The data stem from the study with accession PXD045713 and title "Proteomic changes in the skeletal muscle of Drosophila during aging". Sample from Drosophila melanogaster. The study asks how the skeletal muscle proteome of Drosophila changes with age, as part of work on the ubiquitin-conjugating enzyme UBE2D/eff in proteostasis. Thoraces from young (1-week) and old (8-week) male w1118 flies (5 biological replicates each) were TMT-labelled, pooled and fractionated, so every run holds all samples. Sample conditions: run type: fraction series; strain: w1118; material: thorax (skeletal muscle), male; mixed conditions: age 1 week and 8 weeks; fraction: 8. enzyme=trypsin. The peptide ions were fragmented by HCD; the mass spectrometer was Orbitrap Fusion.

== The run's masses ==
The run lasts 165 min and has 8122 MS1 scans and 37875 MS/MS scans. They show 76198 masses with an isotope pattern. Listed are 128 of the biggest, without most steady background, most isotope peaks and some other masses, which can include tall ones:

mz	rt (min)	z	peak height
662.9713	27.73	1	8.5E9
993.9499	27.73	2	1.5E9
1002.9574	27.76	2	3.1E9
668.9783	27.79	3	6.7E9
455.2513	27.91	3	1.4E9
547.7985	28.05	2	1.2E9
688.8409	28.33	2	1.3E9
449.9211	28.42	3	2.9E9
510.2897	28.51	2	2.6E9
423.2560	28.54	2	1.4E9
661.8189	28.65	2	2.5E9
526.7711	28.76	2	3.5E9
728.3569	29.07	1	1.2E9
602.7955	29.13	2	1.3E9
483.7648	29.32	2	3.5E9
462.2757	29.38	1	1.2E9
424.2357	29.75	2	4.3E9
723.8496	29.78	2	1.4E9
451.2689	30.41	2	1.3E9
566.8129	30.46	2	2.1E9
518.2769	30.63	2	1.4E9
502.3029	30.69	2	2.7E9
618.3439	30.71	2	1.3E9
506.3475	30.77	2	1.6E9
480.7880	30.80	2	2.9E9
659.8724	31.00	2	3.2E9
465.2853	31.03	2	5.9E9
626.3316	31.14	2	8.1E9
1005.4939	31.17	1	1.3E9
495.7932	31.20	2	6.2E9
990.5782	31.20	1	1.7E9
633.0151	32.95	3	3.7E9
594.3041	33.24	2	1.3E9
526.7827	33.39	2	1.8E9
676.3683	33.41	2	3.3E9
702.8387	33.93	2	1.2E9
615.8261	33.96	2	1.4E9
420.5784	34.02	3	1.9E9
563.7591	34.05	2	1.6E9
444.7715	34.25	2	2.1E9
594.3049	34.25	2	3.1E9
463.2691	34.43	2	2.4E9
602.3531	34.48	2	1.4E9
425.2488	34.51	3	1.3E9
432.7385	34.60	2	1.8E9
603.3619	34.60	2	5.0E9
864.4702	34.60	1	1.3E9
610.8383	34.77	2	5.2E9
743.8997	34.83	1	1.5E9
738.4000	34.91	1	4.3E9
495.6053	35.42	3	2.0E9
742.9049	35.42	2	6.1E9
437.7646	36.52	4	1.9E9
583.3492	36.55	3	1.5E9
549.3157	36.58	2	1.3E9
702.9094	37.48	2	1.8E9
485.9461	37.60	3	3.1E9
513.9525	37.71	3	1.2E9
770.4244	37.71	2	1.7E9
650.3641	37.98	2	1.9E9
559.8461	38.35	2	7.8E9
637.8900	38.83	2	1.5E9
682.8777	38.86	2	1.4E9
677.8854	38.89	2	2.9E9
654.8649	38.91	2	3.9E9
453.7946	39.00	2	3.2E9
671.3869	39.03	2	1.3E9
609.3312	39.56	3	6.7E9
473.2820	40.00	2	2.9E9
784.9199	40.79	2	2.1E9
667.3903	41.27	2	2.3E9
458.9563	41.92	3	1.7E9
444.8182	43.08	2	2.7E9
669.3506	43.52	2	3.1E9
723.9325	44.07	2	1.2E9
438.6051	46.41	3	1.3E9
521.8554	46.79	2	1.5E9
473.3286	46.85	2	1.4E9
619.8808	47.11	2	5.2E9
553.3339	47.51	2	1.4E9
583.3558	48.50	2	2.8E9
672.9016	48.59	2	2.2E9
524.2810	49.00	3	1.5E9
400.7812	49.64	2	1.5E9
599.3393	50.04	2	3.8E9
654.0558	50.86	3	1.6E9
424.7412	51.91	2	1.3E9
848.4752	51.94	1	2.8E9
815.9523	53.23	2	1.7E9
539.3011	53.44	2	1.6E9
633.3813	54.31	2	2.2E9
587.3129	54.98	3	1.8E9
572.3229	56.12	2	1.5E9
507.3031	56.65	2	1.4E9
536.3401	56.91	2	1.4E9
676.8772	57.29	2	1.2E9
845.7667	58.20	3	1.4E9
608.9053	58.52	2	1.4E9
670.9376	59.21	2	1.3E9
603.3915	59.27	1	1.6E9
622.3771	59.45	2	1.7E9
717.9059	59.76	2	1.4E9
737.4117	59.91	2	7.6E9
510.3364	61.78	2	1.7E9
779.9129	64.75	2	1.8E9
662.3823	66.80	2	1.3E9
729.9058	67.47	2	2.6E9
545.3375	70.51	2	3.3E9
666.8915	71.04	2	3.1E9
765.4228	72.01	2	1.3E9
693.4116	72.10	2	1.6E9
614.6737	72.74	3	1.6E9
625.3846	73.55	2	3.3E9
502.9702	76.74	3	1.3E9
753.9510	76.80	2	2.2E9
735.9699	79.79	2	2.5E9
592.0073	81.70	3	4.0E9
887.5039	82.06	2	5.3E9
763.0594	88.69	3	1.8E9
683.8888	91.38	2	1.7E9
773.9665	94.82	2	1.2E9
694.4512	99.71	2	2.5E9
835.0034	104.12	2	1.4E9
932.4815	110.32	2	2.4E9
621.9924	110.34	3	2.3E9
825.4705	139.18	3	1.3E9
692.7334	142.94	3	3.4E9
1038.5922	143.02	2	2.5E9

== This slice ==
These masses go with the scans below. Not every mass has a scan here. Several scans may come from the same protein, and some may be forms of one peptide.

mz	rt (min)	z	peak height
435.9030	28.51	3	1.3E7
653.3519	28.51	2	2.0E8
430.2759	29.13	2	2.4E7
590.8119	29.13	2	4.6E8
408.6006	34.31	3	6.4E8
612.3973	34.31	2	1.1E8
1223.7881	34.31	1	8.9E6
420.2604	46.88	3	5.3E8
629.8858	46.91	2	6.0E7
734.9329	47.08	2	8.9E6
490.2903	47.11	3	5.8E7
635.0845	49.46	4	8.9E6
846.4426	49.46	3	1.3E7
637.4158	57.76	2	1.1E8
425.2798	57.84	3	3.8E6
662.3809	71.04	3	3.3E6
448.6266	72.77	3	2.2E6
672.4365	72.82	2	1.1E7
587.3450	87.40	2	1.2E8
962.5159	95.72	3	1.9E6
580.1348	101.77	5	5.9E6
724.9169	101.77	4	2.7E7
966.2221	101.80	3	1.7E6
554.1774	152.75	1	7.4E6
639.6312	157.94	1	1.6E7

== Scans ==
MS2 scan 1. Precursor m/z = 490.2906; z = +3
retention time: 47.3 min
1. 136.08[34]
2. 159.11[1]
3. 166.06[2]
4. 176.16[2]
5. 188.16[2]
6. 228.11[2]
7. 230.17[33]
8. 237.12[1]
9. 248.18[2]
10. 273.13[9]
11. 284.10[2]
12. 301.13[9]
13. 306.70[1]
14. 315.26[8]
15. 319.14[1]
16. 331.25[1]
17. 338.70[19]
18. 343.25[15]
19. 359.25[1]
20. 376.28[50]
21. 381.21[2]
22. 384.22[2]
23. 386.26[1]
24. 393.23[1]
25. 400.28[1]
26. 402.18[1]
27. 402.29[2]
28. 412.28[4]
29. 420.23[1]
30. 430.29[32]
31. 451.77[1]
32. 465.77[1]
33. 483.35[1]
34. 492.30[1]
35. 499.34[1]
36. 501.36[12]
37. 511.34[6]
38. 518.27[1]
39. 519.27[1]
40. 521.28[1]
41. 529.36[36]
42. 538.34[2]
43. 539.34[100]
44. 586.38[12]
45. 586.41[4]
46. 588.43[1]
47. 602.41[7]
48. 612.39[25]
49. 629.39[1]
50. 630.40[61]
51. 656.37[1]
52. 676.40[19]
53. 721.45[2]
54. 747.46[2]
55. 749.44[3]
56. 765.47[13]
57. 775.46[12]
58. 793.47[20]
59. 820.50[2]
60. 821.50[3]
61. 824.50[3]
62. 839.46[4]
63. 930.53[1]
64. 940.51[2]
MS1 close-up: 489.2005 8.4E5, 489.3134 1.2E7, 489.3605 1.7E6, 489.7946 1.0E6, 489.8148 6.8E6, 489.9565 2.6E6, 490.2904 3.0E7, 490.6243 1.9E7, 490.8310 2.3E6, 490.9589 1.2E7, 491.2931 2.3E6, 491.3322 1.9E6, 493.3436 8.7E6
What each peak is:
376.28	y1 +K(tmt)
539.34	y2 +Y
676.40	y3 +H
338.70	y3++
839.46	y4 +Y
420.23	y4++
940.51	y5 +T
343.25	b1 +(tmt)-I
430.29	b2 +S
529.36	b3 +V
630.40	b4 +T
793.47	b5 +Y
930.53	b6 +H
465.77	b6++
359.25	y1-NH3
412.28	b2-H2O
511.34	b3-H2O
612.39	b4-H2O
775.46	b5-H2O
315.26	a1
402.29	a2
501.36	a3
602.41	a4
765.47	a5
273.13	internal YH-CO
301.13	internal YH
402.18	internal TYH
136.08	imm(Y)
230.17	cleaved tag
Candidate peptides:
* (tmt)-ISVTYHYK(tmt): 99%
From: Trehalose 6-phosphate phosphatase (Tppl, Q9VM18)

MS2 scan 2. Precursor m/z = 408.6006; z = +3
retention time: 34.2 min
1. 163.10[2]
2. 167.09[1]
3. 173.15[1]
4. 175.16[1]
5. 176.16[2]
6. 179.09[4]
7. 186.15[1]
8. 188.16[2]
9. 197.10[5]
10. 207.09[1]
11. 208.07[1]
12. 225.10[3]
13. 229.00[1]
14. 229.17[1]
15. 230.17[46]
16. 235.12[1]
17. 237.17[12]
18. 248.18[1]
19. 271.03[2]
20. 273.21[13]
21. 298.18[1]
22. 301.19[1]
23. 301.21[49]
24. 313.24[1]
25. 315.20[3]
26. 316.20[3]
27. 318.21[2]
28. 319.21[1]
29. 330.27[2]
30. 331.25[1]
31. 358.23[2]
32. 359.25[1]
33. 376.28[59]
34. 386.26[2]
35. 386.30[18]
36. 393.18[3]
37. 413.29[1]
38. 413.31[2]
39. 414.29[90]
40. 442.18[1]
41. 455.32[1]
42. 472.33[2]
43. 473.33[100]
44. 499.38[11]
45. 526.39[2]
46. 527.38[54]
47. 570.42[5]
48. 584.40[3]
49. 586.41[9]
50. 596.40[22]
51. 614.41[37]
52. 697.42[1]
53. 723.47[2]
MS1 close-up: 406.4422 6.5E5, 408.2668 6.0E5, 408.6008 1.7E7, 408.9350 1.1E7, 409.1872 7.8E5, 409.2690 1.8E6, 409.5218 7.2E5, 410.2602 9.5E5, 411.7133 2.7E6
What each peak is:
376.28	y1 +K(tmt)
473.33	y2 +P
237.17	y2++
697.42	y4 +SH
301.21	b1 +(tmt)-A
414.29	b2 +L
527.38	b3 +I
614.41	b4 +S
359.25	y1-NH3
455.32	y2-H2O
596.40	b4-H2O
273.21	a1
386.30	a2
499.38	a3
586.41	a4
197.10	internal SH-CO
207.09	internal SH-H2O
225.10	internal SH
235.12	internal HP
230.17	cleaved tag
Candidate peptides:
* (tmt)-ALISHPK(tmt): 99%
From: GH03305p (Phgdh, Q9VKI8)

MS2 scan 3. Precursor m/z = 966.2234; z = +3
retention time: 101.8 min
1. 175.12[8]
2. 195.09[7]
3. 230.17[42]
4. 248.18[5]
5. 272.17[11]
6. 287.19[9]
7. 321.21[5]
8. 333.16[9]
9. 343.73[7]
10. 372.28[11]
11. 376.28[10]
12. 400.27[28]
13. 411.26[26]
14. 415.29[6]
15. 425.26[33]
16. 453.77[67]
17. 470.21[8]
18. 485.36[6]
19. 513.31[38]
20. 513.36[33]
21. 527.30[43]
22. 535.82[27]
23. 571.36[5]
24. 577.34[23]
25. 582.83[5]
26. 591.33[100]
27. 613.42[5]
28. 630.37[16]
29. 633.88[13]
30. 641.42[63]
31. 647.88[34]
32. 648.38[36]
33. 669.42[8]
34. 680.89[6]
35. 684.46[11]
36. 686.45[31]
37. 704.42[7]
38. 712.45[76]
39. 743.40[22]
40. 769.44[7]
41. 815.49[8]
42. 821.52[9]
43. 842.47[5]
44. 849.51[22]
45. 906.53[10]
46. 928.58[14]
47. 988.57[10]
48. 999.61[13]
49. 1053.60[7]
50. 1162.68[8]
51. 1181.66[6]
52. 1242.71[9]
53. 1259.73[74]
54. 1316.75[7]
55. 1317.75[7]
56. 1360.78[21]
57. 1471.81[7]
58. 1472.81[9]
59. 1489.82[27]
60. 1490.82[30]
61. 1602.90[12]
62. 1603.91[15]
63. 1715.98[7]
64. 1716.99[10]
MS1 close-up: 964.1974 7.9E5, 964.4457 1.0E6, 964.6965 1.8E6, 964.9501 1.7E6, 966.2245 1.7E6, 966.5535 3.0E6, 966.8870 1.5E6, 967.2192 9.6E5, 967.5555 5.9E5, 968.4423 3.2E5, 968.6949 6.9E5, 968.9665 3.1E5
What each peak is:
175.12	y1 +R
272.17	y2 +P
686.45	y4 +GK(tmt)
343.73	y4++
815.49	y5 +E
928.58	y6 +L
999.61	y7 +A
1162.68	y8 +Y
1259.73	y9 +P
630.37	y9++
1360.78	y10 +T
680.89	y10++
1489.82	y11 +E
1602.90	y12 +I
1715.98	y13 +L
287.19	b1 +(tmt)-G
400.27	b2 +L
513.36	b3 +I
641.42	b4 +Q
712.45	b5 +A
849.51	b6 +H
425.26	b6++
906.53	b7 +G
453.77	b7++
1053.60	b8 +F
527.30	b8++
1181.66	b9 +Q
591.33	b9++
647.88	b10++ +L
704.42	b11++ +I
669.42	y4-NH3
1242.71	y9-NH3
1471.81	y11-H2O
372.28	a2
485.36	a3
613.42	a4
684.46	a5
821.52	a6
195.09	internal HG
333.16	internal GFQ
415.29	internal GK(tmt)
470.21	internal HGFQ
230.17	cleaved tag
648.38	b10++ iso1
1472.81	y11-H2O iso1
1490.82	y11 iso1
1603.91	y12 iso1
1716.99	y13 iso1
Candidate peptides:
* (tmt)-GLIQAHGFQLIETPYALEGK(tmt)PR: 99%
From: Trehalose 6-phosphate phosphatase (Tppl, Q9VM18)

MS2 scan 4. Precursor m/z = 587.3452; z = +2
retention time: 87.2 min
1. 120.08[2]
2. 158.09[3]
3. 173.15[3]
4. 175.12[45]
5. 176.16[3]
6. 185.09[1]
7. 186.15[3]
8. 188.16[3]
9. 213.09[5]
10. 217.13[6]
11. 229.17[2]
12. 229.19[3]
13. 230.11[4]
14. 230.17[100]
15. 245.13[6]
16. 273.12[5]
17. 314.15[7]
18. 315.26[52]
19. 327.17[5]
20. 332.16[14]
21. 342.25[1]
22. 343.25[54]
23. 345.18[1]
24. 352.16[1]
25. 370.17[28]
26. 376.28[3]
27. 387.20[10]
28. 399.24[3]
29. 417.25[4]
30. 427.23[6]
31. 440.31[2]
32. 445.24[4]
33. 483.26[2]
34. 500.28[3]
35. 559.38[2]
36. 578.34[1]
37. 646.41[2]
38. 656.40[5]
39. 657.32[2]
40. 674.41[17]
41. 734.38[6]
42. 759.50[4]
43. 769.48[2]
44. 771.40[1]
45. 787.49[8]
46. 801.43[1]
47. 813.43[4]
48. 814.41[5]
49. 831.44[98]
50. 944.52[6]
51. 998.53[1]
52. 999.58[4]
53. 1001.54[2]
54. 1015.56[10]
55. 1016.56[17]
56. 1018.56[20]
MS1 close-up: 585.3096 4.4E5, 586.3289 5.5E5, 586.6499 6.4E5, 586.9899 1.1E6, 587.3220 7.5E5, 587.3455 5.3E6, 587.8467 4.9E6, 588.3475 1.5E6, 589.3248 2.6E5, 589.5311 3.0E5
What each peak is:
175.12	y1 +R
387.20	y3 +PD
500.28	y4 +L
734.38	y6 +FS
831.44	y7 +P
343.25	b1 +(tmt)-I
440.31	b2 +P
674.41	b4 +FS
787.49	b5 +L
999.58	b7 +PD
158.09	y1-NH3
273.12	y2-NH3
370.17	y3-NH3
483.26	y4-NH3
813.43	y7-H2O
814.41	y7-NH3
656.40	b4-H2O
769.48	b5-H2O
315.26	a1
559.38	a3
646.41	a4
759.50	a5
578.34	precursor-H2O++
185.09	internal PD-CO
213.09	internal PD
217.13	internal PF-CO
245.13	internal PF
314.15	internal PFS-H2O
332.16	internal PFS
445.24	internal PFSL
657.32	internal PFSLPD
120.08	imm(F)
230.17	cleaved tag
Candidate peptides:
* (tmt)-IPFSLPDR: 95%
From: Laminin subunit beta-1 (LanB1, P11046)

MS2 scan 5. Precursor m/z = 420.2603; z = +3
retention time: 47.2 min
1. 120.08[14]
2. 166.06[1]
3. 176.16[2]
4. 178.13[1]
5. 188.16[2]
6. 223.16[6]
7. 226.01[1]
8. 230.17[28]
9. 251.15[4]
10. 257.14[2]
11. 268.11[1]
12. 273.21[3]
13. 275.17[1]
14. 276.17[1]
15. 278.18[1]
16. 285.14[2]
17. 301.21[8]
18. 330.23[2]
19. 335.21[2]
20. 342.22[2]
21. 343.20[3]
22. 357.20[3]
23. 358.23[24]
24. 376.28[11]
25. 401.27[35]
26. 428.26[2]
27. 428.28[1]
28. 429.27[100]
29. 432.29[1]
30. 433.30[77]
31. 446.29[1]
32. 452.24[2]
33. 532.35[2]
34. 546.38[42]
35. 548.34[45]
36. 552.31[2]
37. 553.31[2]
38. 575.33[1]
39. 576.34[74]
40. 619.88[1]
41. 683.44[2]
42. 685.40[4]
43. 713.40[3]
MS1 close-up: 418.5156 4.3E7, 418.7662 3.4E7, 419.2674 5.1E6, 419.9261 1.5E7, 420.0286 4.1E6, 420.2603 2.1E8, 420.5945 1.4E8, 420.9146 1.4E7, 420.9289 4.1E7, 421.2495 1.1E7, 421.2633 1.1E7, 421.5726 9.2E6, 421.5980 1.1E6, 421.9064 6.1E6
What each peak is:
376.28	y1 +K(tmt)
433.30	y2 +G
546.38	y3 +L
683.44	y4 +H
342.22	y4++
301.21	b1 +(tmt)-A
358.23	b2 +G
429.27	b3 +A
576.34	b4 +F
713.40	b5 +H
357.20	b5++
273.21	a1
330.23	a2
401.27	a3
548.34	a4
685.40	a5
223.16	internal HL-CO
251.15	internal HL
257.14	internal FH-CO
285.14	internal FH
120.08	imm(F)
230.17	cleaved tag
Candidate peptides:
* (tmt)-AGAFHLGK(tmt): 99%
From: NADH dehydrogenase [ubiquinone] 1 alpha subcomplex subunit 8 (CG3683-RA, B3DML8)

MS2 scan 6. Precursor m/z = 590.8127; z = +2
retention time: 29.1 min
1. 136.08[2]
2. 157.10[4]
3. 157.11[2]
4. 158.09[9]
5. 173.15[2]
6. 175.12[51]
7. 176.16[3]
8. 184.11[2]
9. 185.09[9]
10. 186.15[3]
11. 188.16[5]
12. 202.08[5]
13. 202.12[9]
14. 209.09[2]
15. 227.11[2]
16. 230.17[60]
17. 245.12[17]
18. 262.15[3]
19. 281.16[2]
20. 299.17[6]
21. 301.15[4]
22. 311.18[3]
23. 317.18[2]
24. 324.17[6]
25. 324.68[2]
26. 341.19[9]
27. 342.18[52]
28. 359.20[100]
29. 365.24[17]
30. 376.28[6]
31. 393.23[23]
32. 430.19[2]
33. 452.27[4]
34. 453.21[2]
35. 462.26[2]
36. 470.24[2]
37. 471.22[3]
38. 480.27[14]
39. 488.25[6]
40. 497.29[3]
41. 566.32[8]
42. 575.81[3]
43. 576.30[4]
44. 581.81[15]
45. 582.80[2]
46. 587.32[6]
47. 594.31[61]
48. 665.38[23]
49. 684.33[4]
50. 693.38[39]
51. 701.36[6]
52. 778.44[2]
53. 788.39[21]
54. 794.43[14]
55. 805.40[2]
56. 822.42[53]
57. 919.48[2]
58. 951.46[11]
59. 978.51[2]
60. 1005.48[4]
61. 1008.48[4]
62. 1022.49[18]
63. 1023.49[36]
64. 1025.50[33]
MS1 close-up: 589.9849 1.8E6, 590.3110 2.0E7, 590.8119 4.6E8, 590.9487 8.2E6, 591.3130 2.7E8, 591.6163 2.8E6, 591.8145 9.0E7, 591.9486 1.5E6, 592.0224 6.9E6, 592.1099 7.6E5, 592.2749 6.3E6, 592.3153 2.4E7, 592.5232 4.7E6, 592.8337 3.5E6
What each peak is:
175.12	y1 +R
262.15	y2 +S
359.20	y3 +P
488.25	y4 +E
587.32	y5 +V
701.36	y6 +N
788.39	y7 +S
393.23	b1 +(tmt)-Y
480.27	b2 +S
594.31	b3 +N
693.38	b4 +V
822.42	b5 +E
919.48	b6 +P
157.11	y1-H2O
158.09	y1-NH3
245.12	y2-NH3
341.19	y3-H2O
342.18	y3-NH3
470.24	y4-H2O
471.22	y4-NH3
684.33	y6-NH3
462.26	b2-H2O
576.30	b3-H2O
805.40	b5-NH3
365.24	a1
452.27	a2
566.32	a3
665.38	a4
794.43	a5
581.81	precursor-H2O++
157.10	internal PS-CO
185.09	internal PS
202.08	internal SN
301.15	internal SNV
430.19	internal SNVE
136.08	imm(Y)
230.17	cleaved tag
Candidate peptides:
* (tmt)-YSNVEPSR: 99%
From: Laminin subunit beta-1 (LanB1, P11046)

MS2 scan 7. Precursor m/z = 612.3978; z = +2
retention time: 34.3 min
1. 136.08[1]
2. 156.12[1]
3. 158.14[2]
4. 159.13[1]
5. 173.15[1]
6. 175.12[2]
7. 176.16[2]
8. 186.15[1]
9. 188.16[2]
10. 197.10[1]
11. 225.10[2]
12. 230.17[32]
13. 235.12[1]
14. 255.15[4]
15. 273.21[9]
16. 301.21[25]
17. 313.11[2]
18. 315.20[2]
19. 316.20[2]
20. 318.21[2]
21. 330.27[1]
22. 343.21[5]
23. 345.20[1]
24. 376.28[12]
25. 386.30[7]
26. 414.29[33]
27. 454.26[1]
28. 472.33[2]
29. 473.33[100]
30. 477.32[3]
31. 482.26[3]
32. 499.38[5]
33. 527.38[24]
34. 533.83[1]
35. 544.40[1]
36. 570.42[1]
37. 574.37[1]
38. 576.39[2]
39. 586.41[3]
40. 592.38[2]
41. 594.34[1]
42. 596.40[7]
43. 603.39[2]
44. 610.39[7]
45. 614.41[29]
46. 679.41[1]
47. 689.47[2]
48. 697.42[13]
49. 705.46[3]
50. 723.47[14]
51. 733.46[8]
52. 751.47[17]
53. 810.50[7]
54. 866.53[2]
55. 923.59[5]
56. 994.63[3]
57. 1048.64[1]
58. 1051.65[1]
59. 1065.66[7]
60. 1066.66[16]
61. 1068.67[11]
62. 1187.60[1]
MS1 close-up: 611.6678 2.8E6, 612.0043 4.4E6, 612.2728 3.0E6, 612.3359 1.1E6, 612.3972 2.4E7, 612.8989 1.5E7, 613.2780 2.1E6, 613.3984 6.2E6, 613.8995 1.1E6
Same neutral mass as scan 2, at another charge and at about the same time. Recurring here: that scan's b1, b2, b3, b4, y1, y2 and y4.
What each peak is:
376.28	y1 +K(tmt)
473.33	y2 +P
610.39	y3 +H
697.42	y4 +S
810.50	y5 +I
923.59	y6 +L
301.21	b1 +(tmt)-A
414.29	b2 +L
527.38	b3 +I
614.41	b4 +S
751.47	b5 +H
592.38	y3-H2O
679.41	y4-H2O
596.40	b4-H2O
733.46	b5-H2O
273.21	a1
386.30	a2
499.38	a3
586.41	a4
723.47	a5
603.39	precursor-H2O++
197.10	internal SH-CO
225.10	internal SH
235.12	internal HP
230.17	cleaved tag
Candidate peptides:
* (tmt)-ALISHPK(tmt): 99%
From: GH03305p (Phgdh, Q9VKI8)

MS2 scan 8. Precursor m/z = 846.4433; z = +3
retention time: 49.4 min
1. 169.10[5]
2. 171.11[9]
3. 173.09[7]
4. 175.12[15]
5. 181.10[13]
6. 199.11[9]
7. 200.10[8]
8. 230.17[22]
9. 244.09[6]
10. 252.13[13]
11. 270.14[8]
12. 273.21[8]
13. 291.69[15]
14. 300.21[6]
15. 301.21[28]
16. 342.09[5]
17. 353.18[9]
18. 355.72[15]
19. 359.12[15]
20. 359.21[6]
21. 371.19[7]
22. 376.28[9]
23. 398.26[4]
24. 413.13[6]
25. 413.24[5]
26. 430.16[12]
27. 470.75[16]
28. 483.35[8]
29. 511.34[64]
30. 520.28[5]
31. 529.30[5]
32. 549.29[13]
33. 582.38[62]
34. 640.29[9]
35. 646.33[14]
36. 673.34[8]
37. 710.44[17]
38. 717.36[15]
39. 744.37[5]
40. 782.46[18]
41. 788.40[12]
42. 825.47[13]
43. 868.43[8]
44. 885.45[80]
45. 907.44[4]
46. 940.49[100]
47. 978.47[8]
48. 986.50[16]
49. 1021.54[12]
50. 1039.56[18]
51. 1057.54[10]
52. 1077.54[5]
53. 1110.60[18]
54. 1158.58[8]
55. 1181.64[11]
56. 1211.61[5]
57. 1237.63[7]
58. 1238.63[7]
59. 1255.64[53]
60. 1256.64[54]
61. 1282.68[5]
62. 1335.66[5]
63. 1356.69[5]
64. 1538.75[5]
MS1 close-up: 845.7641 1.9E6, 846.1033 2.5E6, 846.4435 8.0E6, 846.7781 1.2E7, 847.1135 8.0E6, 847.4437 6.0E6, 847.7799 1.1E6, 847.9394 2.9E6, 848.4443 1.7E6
What each peak is:
175.12	y1 +R
646.33	y6
717.36	y7 +A
788.40	y8 +A
885.45	y9 +P
986.50	y10 +T
1057.54	y11 +A
1158.58	y12 +T
1255.64	y13 +P
1356.69	y14 +T
978.47	y20++
301.21	b1 +(tmt)-A
398.26	b2 +P
511.34	b3 +L
582.38	b4 +A
710.44	b5 +Q
825.47	b6 +D
940.49	b7 +D
1039.56	b8 +V
1110.60	b9 +A
1181.64	b10 +A
1282.68	b11 +T
868.43	y9-NH3
1237.63	y13-H2O
1021.54	b8-H2O
273.21	a1
483.35	a3
169.10	internal PA
171.11	internal VA
173.09	internal AT
181.10	internal TP-H2O
199.11	internal TP
200.10	internal AQ
244.09	internal QD
252.13	internal ATP-H2O
270.14	internal ATP
359.12	internal QDD
371.19	internal ATPT
430.16	internal AQDD
640.29	internal PLAQDD
230.17	cleaved tag
1238.63	y13-H2O iso1
1256.64	y13 iso1
Candidate peptides:
* (tmt)-APLAQDDVAATPTATPAAGSAQQR: 99%
From: Protein TAPT1 homolog (CG7218, Q9VED0)
Likely also present: (tmt)-EAQDAYAVLSQNR/2 at m/z 847.44, with b4 673.34, b5 744.37, b6 907.44, b8 1077.54, y12 1335.66

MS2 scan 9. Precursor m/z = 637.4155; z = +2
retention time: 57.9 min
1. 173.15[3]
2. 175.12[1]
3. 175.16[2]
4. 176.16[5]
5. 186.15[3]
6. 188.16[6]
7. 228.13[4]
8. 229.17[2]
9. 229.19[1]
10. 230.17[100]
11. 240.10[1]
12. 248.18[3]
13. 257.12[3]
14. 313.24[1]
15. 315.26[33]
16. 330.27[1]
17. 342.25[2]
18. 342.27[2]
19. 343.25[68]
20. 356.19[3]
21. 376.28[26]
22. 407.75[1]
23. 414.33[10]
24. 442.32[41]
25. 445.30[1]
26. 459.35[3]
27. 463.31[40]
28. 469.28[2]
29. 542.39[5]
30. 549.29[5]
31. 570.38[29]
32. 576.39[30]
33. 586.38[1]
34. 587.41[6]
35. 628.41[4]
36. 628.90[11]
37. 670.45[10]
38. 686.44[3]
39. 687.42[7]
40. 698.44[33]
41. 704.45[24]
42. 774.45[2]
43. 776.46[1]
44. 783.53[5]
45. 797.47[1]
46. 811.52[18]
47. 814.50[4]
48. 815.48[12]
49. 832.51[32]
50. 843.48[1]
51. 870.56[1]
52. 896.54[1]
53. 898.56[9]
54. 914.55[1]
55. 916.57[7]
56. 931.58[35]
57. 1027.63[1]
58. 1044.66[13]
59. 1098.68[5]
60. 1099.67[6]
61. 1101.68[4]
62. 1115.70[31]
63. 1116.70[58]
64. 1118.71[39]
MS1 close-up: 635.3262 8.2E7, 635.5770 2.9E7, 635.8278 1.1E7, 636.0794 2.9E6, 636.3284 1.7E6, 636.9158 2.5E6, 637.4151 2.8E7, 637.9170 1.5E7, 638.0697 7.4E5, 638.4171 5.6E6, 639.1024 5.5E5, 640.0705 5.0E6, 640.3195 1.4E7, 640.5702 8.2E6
What each peak is:
376.28	y1 +K(tmt)
463.31	y2 +S
576.39	y3 +L
704.45	y4 +Q
832.51	y5 +Q
931.58	y6 +V
343.25	b1 +(tmt)-L
442.32	b2 +V
570.38	b3 +Q
698.44	b4 +Q
811.52	b5 +L
898.56	b6 +S
445.30	y2-H2O
686.44	y4-H2O
687.42	y4-NH3
814.50	y5-H2O
815.48	y5-NH3
407.75	y5-H2O++
914.55	y6-NH3
315.26	a1
414.33	a2
542.39	a3
670.45	a4
783.53	a5
870.56	a6
628.41	precursor-H2O++
628.90	precursor-NH3++
228.13	internal VQ
257.12	internal QQ
356.19	internal VQQ
469.28	internal VQQL
230.17	cleaved tag
Candidate peptides:
* (tmt)-LVQQLSK(tmt): 99%
From: Laminin subunit beta-1 (LanB1, P11046)

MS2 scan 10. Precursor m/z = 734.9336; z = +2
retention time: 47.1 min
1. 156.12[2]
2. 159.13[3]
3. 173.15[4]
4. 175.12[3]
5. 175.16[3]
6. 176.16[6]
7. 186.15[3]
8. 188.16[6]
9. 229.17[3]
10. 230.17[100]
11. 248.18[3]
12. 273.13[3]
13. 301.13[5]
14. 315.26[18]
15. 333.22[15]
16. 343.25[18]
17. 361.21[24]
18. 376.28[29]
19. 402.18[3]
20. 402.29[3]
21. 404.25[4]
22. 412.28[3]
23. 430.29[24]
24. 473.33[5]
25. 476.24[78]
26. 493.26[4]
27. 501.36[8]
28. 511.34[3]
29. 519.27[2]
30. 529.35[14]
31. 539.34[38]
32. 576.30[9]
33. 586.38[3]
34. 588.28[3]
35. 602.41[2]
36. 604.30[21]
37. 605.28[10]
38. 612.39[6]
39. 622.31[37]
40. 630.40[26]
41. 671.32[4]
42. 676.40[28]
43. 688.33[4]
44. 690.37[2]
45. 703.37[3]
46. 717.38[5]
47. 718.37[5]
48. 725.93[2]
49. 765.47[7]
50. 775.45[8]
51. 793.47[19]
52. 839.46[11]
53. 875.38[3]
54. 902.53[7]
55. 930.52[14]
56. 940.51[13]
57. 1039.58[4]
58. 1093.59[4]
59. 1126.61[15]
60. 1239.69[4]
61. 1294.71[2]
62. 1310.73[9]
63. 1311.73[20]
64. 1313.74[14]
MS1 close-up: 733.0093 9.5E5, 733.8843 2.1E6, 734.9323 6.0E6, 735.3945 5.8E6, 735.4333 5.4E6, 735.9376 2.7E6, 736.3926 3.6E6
Same neutral mass as scan 1, in a different charge state and at about the same time. The peaks in common include that scan's b4, b5, b6, y1, y2, y3, y4 and y5.
What each peak is:
376.28	y1 +K(tmt)
539.34	y2 +Y
676.40	y3 +H
839.46	y4 +Y
940.51	y5 +T
1039.58	y6 +V
1126.61	y7 +S
343.25	b1 +(tmt)-I
430.29	b2 +S
529.35	b3 +V
630.40	b4 +T
793.47	b5 +Y
930.52	b6 +H
1093.59	b7 +Y
412.28	b2-H2O
511.34	b3-H2O
612.39	b4-H2O
775.45	b5-H2O
315.26	a1
402.29	a2
501.36	a3
602.41	a4
765.47	a5
902.53	a6
725.93	precursor-H2O++
273.13	internal YH-CO
301.13	internal YH
402.18	internal TYH
230.17	cleaved tag
Candidate peptides:
* (tmt)-ISVTYHYK(tmt): 99%
From: Trehalose 6-phosphate phosphatase (Tppl, Q9VM18)

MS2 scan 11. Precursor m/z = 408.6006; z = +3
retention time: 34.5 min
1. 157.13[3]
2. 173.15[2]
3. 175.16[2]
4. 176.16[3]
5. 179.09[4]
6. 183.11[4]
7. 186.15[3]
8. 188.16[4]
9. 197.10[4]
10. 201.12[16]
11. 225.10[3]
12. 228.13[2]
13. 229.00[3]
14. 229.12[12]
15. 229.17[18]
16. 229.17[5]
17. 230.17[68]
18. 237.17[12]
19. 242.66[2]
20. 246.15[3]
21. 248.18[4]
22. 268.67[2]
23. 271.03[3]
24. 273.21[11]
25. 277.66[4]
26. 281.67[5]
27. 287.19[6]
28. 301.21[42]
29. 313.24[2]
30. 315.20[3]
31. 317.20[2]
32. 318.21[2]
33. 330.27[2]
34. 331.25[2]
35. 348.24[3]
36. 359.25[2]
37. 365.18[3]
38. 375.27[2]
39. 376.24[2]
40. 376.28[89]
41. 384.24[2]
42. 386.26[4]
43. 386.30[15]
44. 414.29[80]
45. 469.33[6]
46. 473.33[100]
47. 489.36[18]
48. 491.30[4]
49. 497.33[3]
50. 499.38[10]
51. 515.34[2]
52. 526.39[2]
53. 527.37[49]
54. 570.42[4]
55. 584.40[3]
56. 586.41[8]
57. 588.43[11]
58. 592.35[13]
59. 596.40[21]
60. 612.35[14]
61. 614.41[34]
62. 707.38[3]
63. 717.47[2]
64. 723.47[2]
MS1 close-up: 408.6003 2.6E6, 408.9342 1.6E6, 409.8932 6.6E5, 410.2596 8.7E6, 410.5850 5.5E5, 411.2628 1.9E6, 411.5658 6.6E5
The same precursor as scan 2 and at about the same time. The peaks in common include that scan's b1, b2, b3, b4, y1, y2 and y2++.
What each peak is:
376.28	y1 +K(tmt)
473.33	y2 +P
237.17	y2++
301.21	b1 +(tmt)-A
414.29	b2 +L
527.37	b3 +I
614.41	b4 +S
376.24	b5++ +H
359.25	y1-NH3
596.40	b4-H2O
273.21	a1
386.30	a2
499.38	a3
586.41	a4
183.11	internal IS-H2O
197.10	internal SH-CO
201.12	internal IS
225.10	internal SH
230.17	cleaved tag
Candidate peptides:
* (tmt)-ALISHPK(tmt): 99%
From: GH03305p (Phgdh, Q9VKI8)

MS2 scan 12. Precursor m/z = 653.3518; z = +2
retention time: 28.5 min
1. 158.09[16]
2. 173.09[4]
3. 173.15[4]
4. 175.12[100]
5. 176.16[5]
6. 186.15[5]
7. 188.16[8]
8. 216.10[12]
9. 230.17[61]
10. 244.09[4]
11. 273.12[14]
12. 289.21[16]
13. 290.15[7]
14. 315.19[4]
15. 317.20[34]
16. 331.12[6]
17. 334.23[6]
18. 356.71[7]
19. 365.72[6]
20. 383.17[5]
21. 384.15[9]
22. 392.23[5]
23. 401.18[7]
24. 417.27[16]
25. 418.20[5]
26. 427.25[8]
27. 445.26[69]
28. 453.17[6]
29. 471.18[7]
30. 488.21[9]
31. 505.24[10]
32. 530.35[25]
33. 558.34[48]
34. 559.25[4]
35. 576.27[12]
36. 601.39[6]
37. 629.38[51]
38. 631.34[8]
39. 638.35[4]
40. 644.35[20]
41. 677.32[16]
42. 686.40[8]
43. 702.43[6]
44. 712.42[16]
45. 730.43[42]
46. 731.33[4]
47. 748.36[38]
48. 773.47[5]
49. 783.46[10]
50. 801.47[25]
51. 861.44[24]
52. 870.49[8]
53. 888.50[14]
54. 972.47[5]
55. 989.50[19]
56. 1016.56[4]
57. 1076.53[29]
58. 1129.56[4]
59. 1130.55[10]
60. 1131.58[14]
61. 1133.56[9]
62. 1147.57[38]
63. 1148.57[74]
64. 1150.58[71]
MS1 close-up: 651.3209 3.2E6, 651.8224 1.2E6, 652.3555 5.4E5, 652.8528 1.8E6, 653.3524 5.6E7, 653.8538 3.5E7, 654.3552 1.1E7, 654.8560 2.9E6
What each peak is:
175.12	y1 +R
290.15	y2 +D
418.20	y3 +Q
505.24	y4 +S
576.27	y5 +A
677.32	y6 +T
748.36	y7 +A
861.44	y8 +I
989.50	y9 +Q
317.20	b1 +(tmt)-S
445.26	b2 +Q
558.34	b3 +I
629.38	b4 +A
730.43	b5 +T
801.47	b6 +A
888.50	b7 +S
1016.56	b8 +Q
1131.58	b9 +D
158.09	y1-NH3
273.12	y2-NH3
401.18	y3-NH3
488.21	y4-NH3
559.25	y5-NH3
731.33	y7-NH3
972.47	y9-NH3
427.25	b2-H2O
712.42	b5-H2O
783.46	b6-H2O
870.49	b7-H2O
289.21	a1
417.27	a2
530.35	a3
601.39	a4
702.43	a5
773.47	a6
644.35	precursor-H2O++
173.09	internal AT
216.10	internal SQ
244.09	internal QD
331.12	internal SQD
230.17	cleaved tag
Candidate peptides:
* (tmt)-SQIATASQDR: 99%
From: Protein SEC13 homolog (Sec13, Q9V3J4)

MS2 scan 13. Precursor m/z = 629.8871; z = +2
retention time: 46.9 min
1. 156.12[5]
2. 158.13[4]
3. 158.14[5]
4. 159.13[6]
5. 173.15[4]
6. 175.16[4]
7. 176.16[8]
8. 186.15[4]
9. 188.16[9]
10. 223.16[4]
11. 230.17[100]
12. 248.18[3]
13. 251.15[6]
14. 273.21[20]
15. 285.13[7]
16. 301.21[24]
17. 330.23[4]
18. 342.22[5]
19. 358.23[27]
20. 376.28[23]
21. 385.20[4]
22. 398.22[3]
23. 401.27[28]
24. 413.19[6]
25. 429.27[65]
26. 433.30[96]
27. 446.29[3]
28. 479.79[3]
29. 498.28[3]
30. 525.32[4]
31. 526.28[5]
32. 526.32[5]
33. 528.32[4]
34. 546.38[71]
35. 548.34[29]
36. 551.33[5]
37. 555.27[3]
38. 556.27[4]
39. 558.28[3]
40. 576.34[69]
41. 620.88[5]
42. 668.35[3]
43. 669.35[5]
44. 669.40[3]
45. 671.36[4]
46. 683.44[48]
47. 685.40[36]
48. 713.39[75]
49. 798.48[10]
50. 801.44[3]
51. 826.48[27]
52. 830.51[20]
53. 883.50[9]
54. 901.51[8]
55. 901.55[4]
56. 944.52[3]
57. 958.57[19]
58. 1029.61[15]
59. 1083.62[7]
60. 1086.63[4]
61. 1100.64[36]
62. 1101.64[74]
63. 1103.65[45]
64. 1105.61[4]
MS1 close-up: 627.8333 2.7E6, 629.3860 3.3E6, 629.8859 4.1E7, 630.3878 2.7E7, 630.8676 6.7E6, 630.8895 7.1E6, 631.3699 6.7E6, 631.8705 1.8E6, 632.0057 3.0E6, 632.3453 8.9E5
Same neutral mass as scan 5, in a different charge state and at about the same time. Recurring here: scan 5's b3, b4, b5, y1, y2, y3, y4 and y4++.
What each peak is:
376.28	y1 +K(tmt)
433.30	y2 +G
546.38	y3 +L
683.44	y4 +H
342.22	y4++
830.51	y5 +F
901.55	y6 +A
958.57	y7 +G
479.79	y7++
301.21	b1 +(tmt)-A
358.23	b2 +G
429.27	b3 +A
576.34	b4 +F
713.39	b5 +H
826.48	b6 +L
883.50	b7 +G
273.21	a1
330.23	a2
401.27	a3
548.34	a4
685.40	a5
798.48	a6
620.88	precursor-H2O++
223.16	internal HL-CO
251.15	internal HL
285.13	internal FH
398.22	internal FHL
413.19	internal GAFH
230.17	cleaved tag
Candidate peptides:
* (tmt)-AGAFHLGK(tmt): 99%
From: NADH dehydrogenase [ubiquinone] 1 alpha subcomplex subunit 8 (CG3683-RA, B3DML8)

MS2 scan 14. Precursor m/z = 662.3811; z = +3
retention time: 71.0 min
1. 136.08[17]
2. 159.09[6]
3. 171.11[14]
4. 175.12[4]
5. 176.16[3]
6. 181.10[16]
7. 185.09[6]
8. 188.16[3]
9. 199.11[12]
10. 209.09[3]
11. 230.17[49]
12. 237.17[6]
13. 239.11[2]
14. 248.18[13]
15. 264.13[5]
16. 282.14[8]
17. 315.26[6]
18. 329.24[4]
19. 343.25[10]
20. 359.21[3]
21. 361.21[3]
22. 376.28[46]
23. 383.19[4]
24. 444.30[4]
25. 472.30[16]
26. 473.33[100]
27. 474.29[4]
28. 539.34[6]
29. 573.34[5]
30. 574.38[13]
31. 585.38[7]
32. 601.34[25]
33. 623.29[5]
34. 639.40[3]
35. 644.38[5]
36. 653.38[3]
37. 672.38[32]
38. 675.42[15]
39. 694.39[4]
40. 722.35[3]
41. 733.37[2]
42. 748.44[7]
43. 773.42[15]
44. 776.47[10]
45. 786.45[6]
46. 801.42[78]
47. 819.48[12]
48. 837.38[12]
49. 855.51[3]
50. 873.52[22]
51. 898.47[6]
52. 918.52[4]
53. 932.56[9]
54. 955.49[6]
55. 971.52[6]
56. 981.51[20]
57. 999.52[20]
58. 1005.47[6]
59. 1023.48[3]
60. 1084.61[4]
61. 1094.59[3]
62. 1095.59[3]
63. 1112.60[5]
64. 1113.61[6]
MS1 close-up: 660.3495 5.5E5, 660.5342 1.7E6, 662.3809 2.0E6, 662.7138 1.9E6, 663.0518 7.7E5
What each peak is:
376.28	y1 +K(tmt)
473.33	y2 +P
237.17	y2++
574.38	y3 +T
675.42	y4 +T
776.47	y5 +T
873.52	y6 +P
343.25	b1 +(tmt)-L
472.30	b2 +E
601.34	b3 +E
672.38	b4 +A
801.42	b5 +E
898.47	b6 +P
999.52	b7 +T
1112.60	b8 +L
855.51	y6-H2O
981.51	b7-H2O
1094.59	b8-H2O
315.26	a1
444.30	a2
573.34	a3
644.38	a4
773.42	a5
971.52	a7
1084.61	a8
171.11	internal PT-CO
181.10	internal PT-H2O
199.11	internal PT
230.17	cleaved tag
1095.59	b8-H2O iso1
1113.61	b8 iso1
Candidate peptides:
* (tmt)-LEEAEPTLPTTTPK(tmt): 99%
From: GH19970p (SLC5A11, Q9VLR8)

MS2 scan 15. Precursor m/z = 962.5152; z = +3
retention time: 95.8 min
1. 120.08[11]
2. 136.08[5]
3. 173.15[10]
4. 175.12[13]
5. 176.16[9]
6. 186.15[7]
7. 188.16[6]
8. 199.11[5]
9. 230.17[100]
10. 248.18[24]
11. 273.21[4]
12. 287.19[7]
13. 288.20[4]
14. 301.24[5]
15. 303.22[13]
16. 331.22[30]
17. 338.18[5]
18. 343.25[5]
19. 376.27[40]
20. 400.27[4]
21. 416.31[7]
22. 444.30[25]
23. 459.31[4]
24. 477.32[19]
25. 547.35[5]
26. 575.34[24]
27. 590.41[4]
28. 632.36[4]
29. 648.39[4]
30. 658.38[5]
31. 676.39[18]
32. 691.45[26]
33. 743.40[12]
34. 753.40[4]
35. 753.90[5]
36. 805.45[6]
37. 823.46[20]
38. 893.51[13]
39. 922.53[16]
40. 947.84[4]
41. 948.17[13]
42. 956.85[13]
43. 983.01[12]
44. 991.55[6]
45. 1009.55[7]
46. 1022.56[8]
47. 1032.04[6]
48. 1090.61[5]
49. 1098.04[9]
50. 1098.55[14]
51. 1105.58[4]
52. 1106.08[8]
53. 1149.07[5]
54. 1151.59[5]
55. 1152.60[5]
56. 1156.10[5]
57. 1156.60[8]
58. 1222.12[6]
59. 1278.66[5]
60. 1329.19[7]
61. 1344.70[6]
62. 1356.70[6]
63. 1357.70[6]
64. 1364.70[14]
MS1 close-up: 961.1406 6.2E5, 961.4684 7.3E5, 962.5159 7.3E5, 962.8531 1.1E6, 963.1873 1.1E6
What each peak is:
376.27	y1 +K(tmt)
477.32	y2 +T
590.41	y3 +I
691.45	y4 +T
893.51	y6 +SD
1022.56	y7 +E
1151.59	y8 +E
753.40	y11++ +PTR
1032.04	y17++
1105.58	y18++ +F
1156.10	y19++ +T
331.22	b1 +(tmt)-T
444.30	b2 +L
575.34	b3 +M
676.39	b4 +T
823.46	b5 +F
922.53	b6 +V
1009.55	b7 +S
1098.04	b18++
459.31	y2-H2O
287.19	y3-NH3++
658.38	b4-H2O
805.45	b5-H2O
991.55	b7-H2O
1090.61	b8-H2O
303.22	a1
416.31	a2
547.35	a3
648.39	a4
956.85	precursor-NH3+++
199.11	internal PT
120.08	imm(F)
230.17	cleaved tag
753.90	y11++ iso1
1098.55	b18++ iso1
1106.08	y18++ iso1
1152.60	y8 iso1
1156.60	y19++ iso1
Candidate peptides:
* (tmt)-TLMTFVSVTGNPTREESDTITK(tmt): 99%
From: LDLR chaperone boca (boca, Q8T9B6)

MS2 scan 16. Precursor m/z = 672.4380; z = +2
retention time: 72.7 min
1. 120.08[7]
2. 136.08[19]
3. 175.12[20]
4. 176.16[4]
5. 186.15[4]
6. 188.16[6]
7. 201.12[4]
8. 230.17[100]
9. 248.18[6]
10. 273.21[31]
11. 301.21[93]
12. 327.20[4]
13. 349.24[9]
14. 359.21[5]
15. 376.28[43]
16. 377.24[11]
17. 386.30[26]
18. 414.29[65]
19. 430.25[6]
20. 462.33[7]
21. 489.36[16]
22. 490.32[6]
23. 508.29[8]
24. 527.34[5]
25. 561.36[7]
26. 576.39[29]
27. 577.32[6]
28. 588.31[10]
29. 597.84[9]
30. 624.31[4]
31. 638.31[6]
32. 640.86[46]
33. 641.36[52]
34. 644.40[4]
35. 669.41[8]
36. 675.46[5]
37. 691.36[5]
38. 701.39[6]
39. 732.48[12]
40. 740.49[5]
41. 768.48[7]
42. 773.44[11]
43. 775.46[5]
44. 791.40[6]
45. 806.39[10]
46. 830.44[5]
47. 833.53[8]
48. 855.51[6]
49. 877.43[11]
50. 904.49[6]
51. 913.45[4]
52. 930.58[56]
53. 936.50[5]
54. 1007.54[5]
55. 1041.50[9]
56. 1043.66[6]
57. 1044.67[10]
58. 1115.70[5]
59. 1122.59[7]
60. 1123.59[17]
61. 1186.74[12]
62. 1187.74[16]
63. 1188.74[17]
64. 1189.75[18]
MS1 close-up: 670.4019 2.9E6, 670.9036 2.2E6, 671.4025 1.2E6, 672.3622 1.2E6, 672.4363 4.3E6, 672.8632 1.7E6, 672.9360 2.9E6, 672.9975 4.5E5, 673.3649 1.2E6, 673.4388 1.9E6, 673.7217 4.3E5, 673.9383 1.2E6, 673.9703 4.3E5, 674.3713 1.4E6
What each peak is:
376.28	y1 +K(tmt)
489.36	y2 +L
576.39	y3 +S
675.46	y4 +V
732.48	y5 +G
833.53	y6 +T
930.58	y7 +P
1043.66	y8 +L
301.21	b1 +(tmt)-A
414.29	b2 +L
669.41	b5 +PTG
768.48	b6 +V
855.51	b7 +S
273.21	a1
386.30	a2
740.49	a6
201.12	internal SL
230.17	cleaved tag
Candidate peptides:
* (tmt)-ALPTGVSLK(tmt): 99%
From: Elongator complex protein 5 (Elp5, Q24050)

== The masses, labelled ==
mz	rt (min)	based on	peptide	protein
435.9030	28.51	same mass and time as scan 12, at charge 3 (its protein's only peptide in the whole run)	(tmt)-SQIATASQDR	Sec13 (rests on one peptide)
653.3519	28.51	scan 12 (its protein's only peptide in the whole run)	(tmt)-SQIATASQDR	Sec13 (rests on one peptide)
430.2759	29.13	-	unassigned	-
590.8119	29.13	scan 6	(tmt)-YSNVEPSR	LanB1
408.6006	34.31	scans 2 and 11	(tmt)-ALISHPK(tmt)	Phgdh
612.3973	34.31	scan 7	(tmt)-ALISHPK(tmt)	Phgdh
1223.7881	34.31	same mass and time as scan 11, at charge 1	(tmt)-ALISHPK(tmt)	Phgdh
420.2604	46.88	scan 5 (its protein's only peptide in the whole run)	(tmt)-AGAFHLGK(tmt)	NADH dehydrogenase [ubiquinone] 1 alpha subcomplex subunit 8 (B3DML8) (rests on one peptide)
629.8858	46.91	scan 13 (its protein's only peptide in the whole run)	(tmt)-AGAFHLGK(tmt)	NADH dehydrogenase [ubiquinone] 1 alpha subcomplex subunit 8 (B3DML8) (rests on one peptide)
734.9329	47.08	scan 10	(tmt)-ISVTYHYK(tmt)	Tppl
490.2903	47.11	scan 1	(tmt)-ISVTYHYK(tmt)	Tppl
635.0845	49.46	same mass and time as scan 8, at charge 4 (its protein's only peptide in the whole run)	(tmt)-APLAQDDVAATPTATPAAGSAQQR	CG7218 (rests on one peptide)
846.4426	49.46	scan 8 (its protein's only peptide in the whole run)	(tmt)-APLAQDDVAATPTATPAAGSAQQR	CG7218 (rests on one peptide)
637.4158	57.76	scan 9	(tmt)-LVQQLSK(tmt)	LanB1
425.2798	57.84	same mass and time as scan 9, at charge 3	(tmt)-LVQQLSK(tmt)	LanB1
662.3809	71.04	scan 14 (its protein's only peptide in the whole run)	(tmt)-LEEAEPTLPTTTPK(tmt)	SLC5A11 (rests on one peptide)
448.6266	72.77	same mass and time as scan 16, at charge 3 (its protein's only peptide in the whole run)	(tmt)-ALPTGVSLK(tmt)	Elp5 (rests on one peptide)
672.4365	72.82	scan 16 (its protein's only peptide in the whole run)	(tmt)-ALPTGVSLK(tmt)	Elp5 (rests on one peptide)
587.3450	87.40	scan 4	(tmt)-IPFSLPDR	LanB1
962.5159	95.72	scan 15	(tmt)-TLMTFVSVTGNPTREESDTITK(tmt)	boca
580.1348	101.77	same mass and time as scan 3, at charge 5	(tmt)-GLIQAHGFQLIETPYALEGK(tmt)PR	Tppl
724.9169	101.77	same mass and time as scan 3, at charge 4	(tmt)-GLIQAHGFQLIETPYALEGK(tmt)PR	Tppl
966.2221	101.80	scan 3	(tmt)-GLIQAHGFQLIETPYALEGK(tmt)PR	Tppl
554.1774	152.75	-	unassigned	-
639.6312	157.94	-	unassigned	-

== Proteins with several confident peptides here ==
- Scans 1, 3 and 10: 2 peptides of Trehalose 6-phosphate phosphatase (Tppl, Q9VM18). These scans cover residues 143-150 and 166-187 of its 276 residues.
- Scans 4, 6 and 9: 3 peptides of Laminin subunit beta-1 (LanB1, P11046). These scans cover residues 211-218, 676-683 and 1305-1311 of its 1788 residues.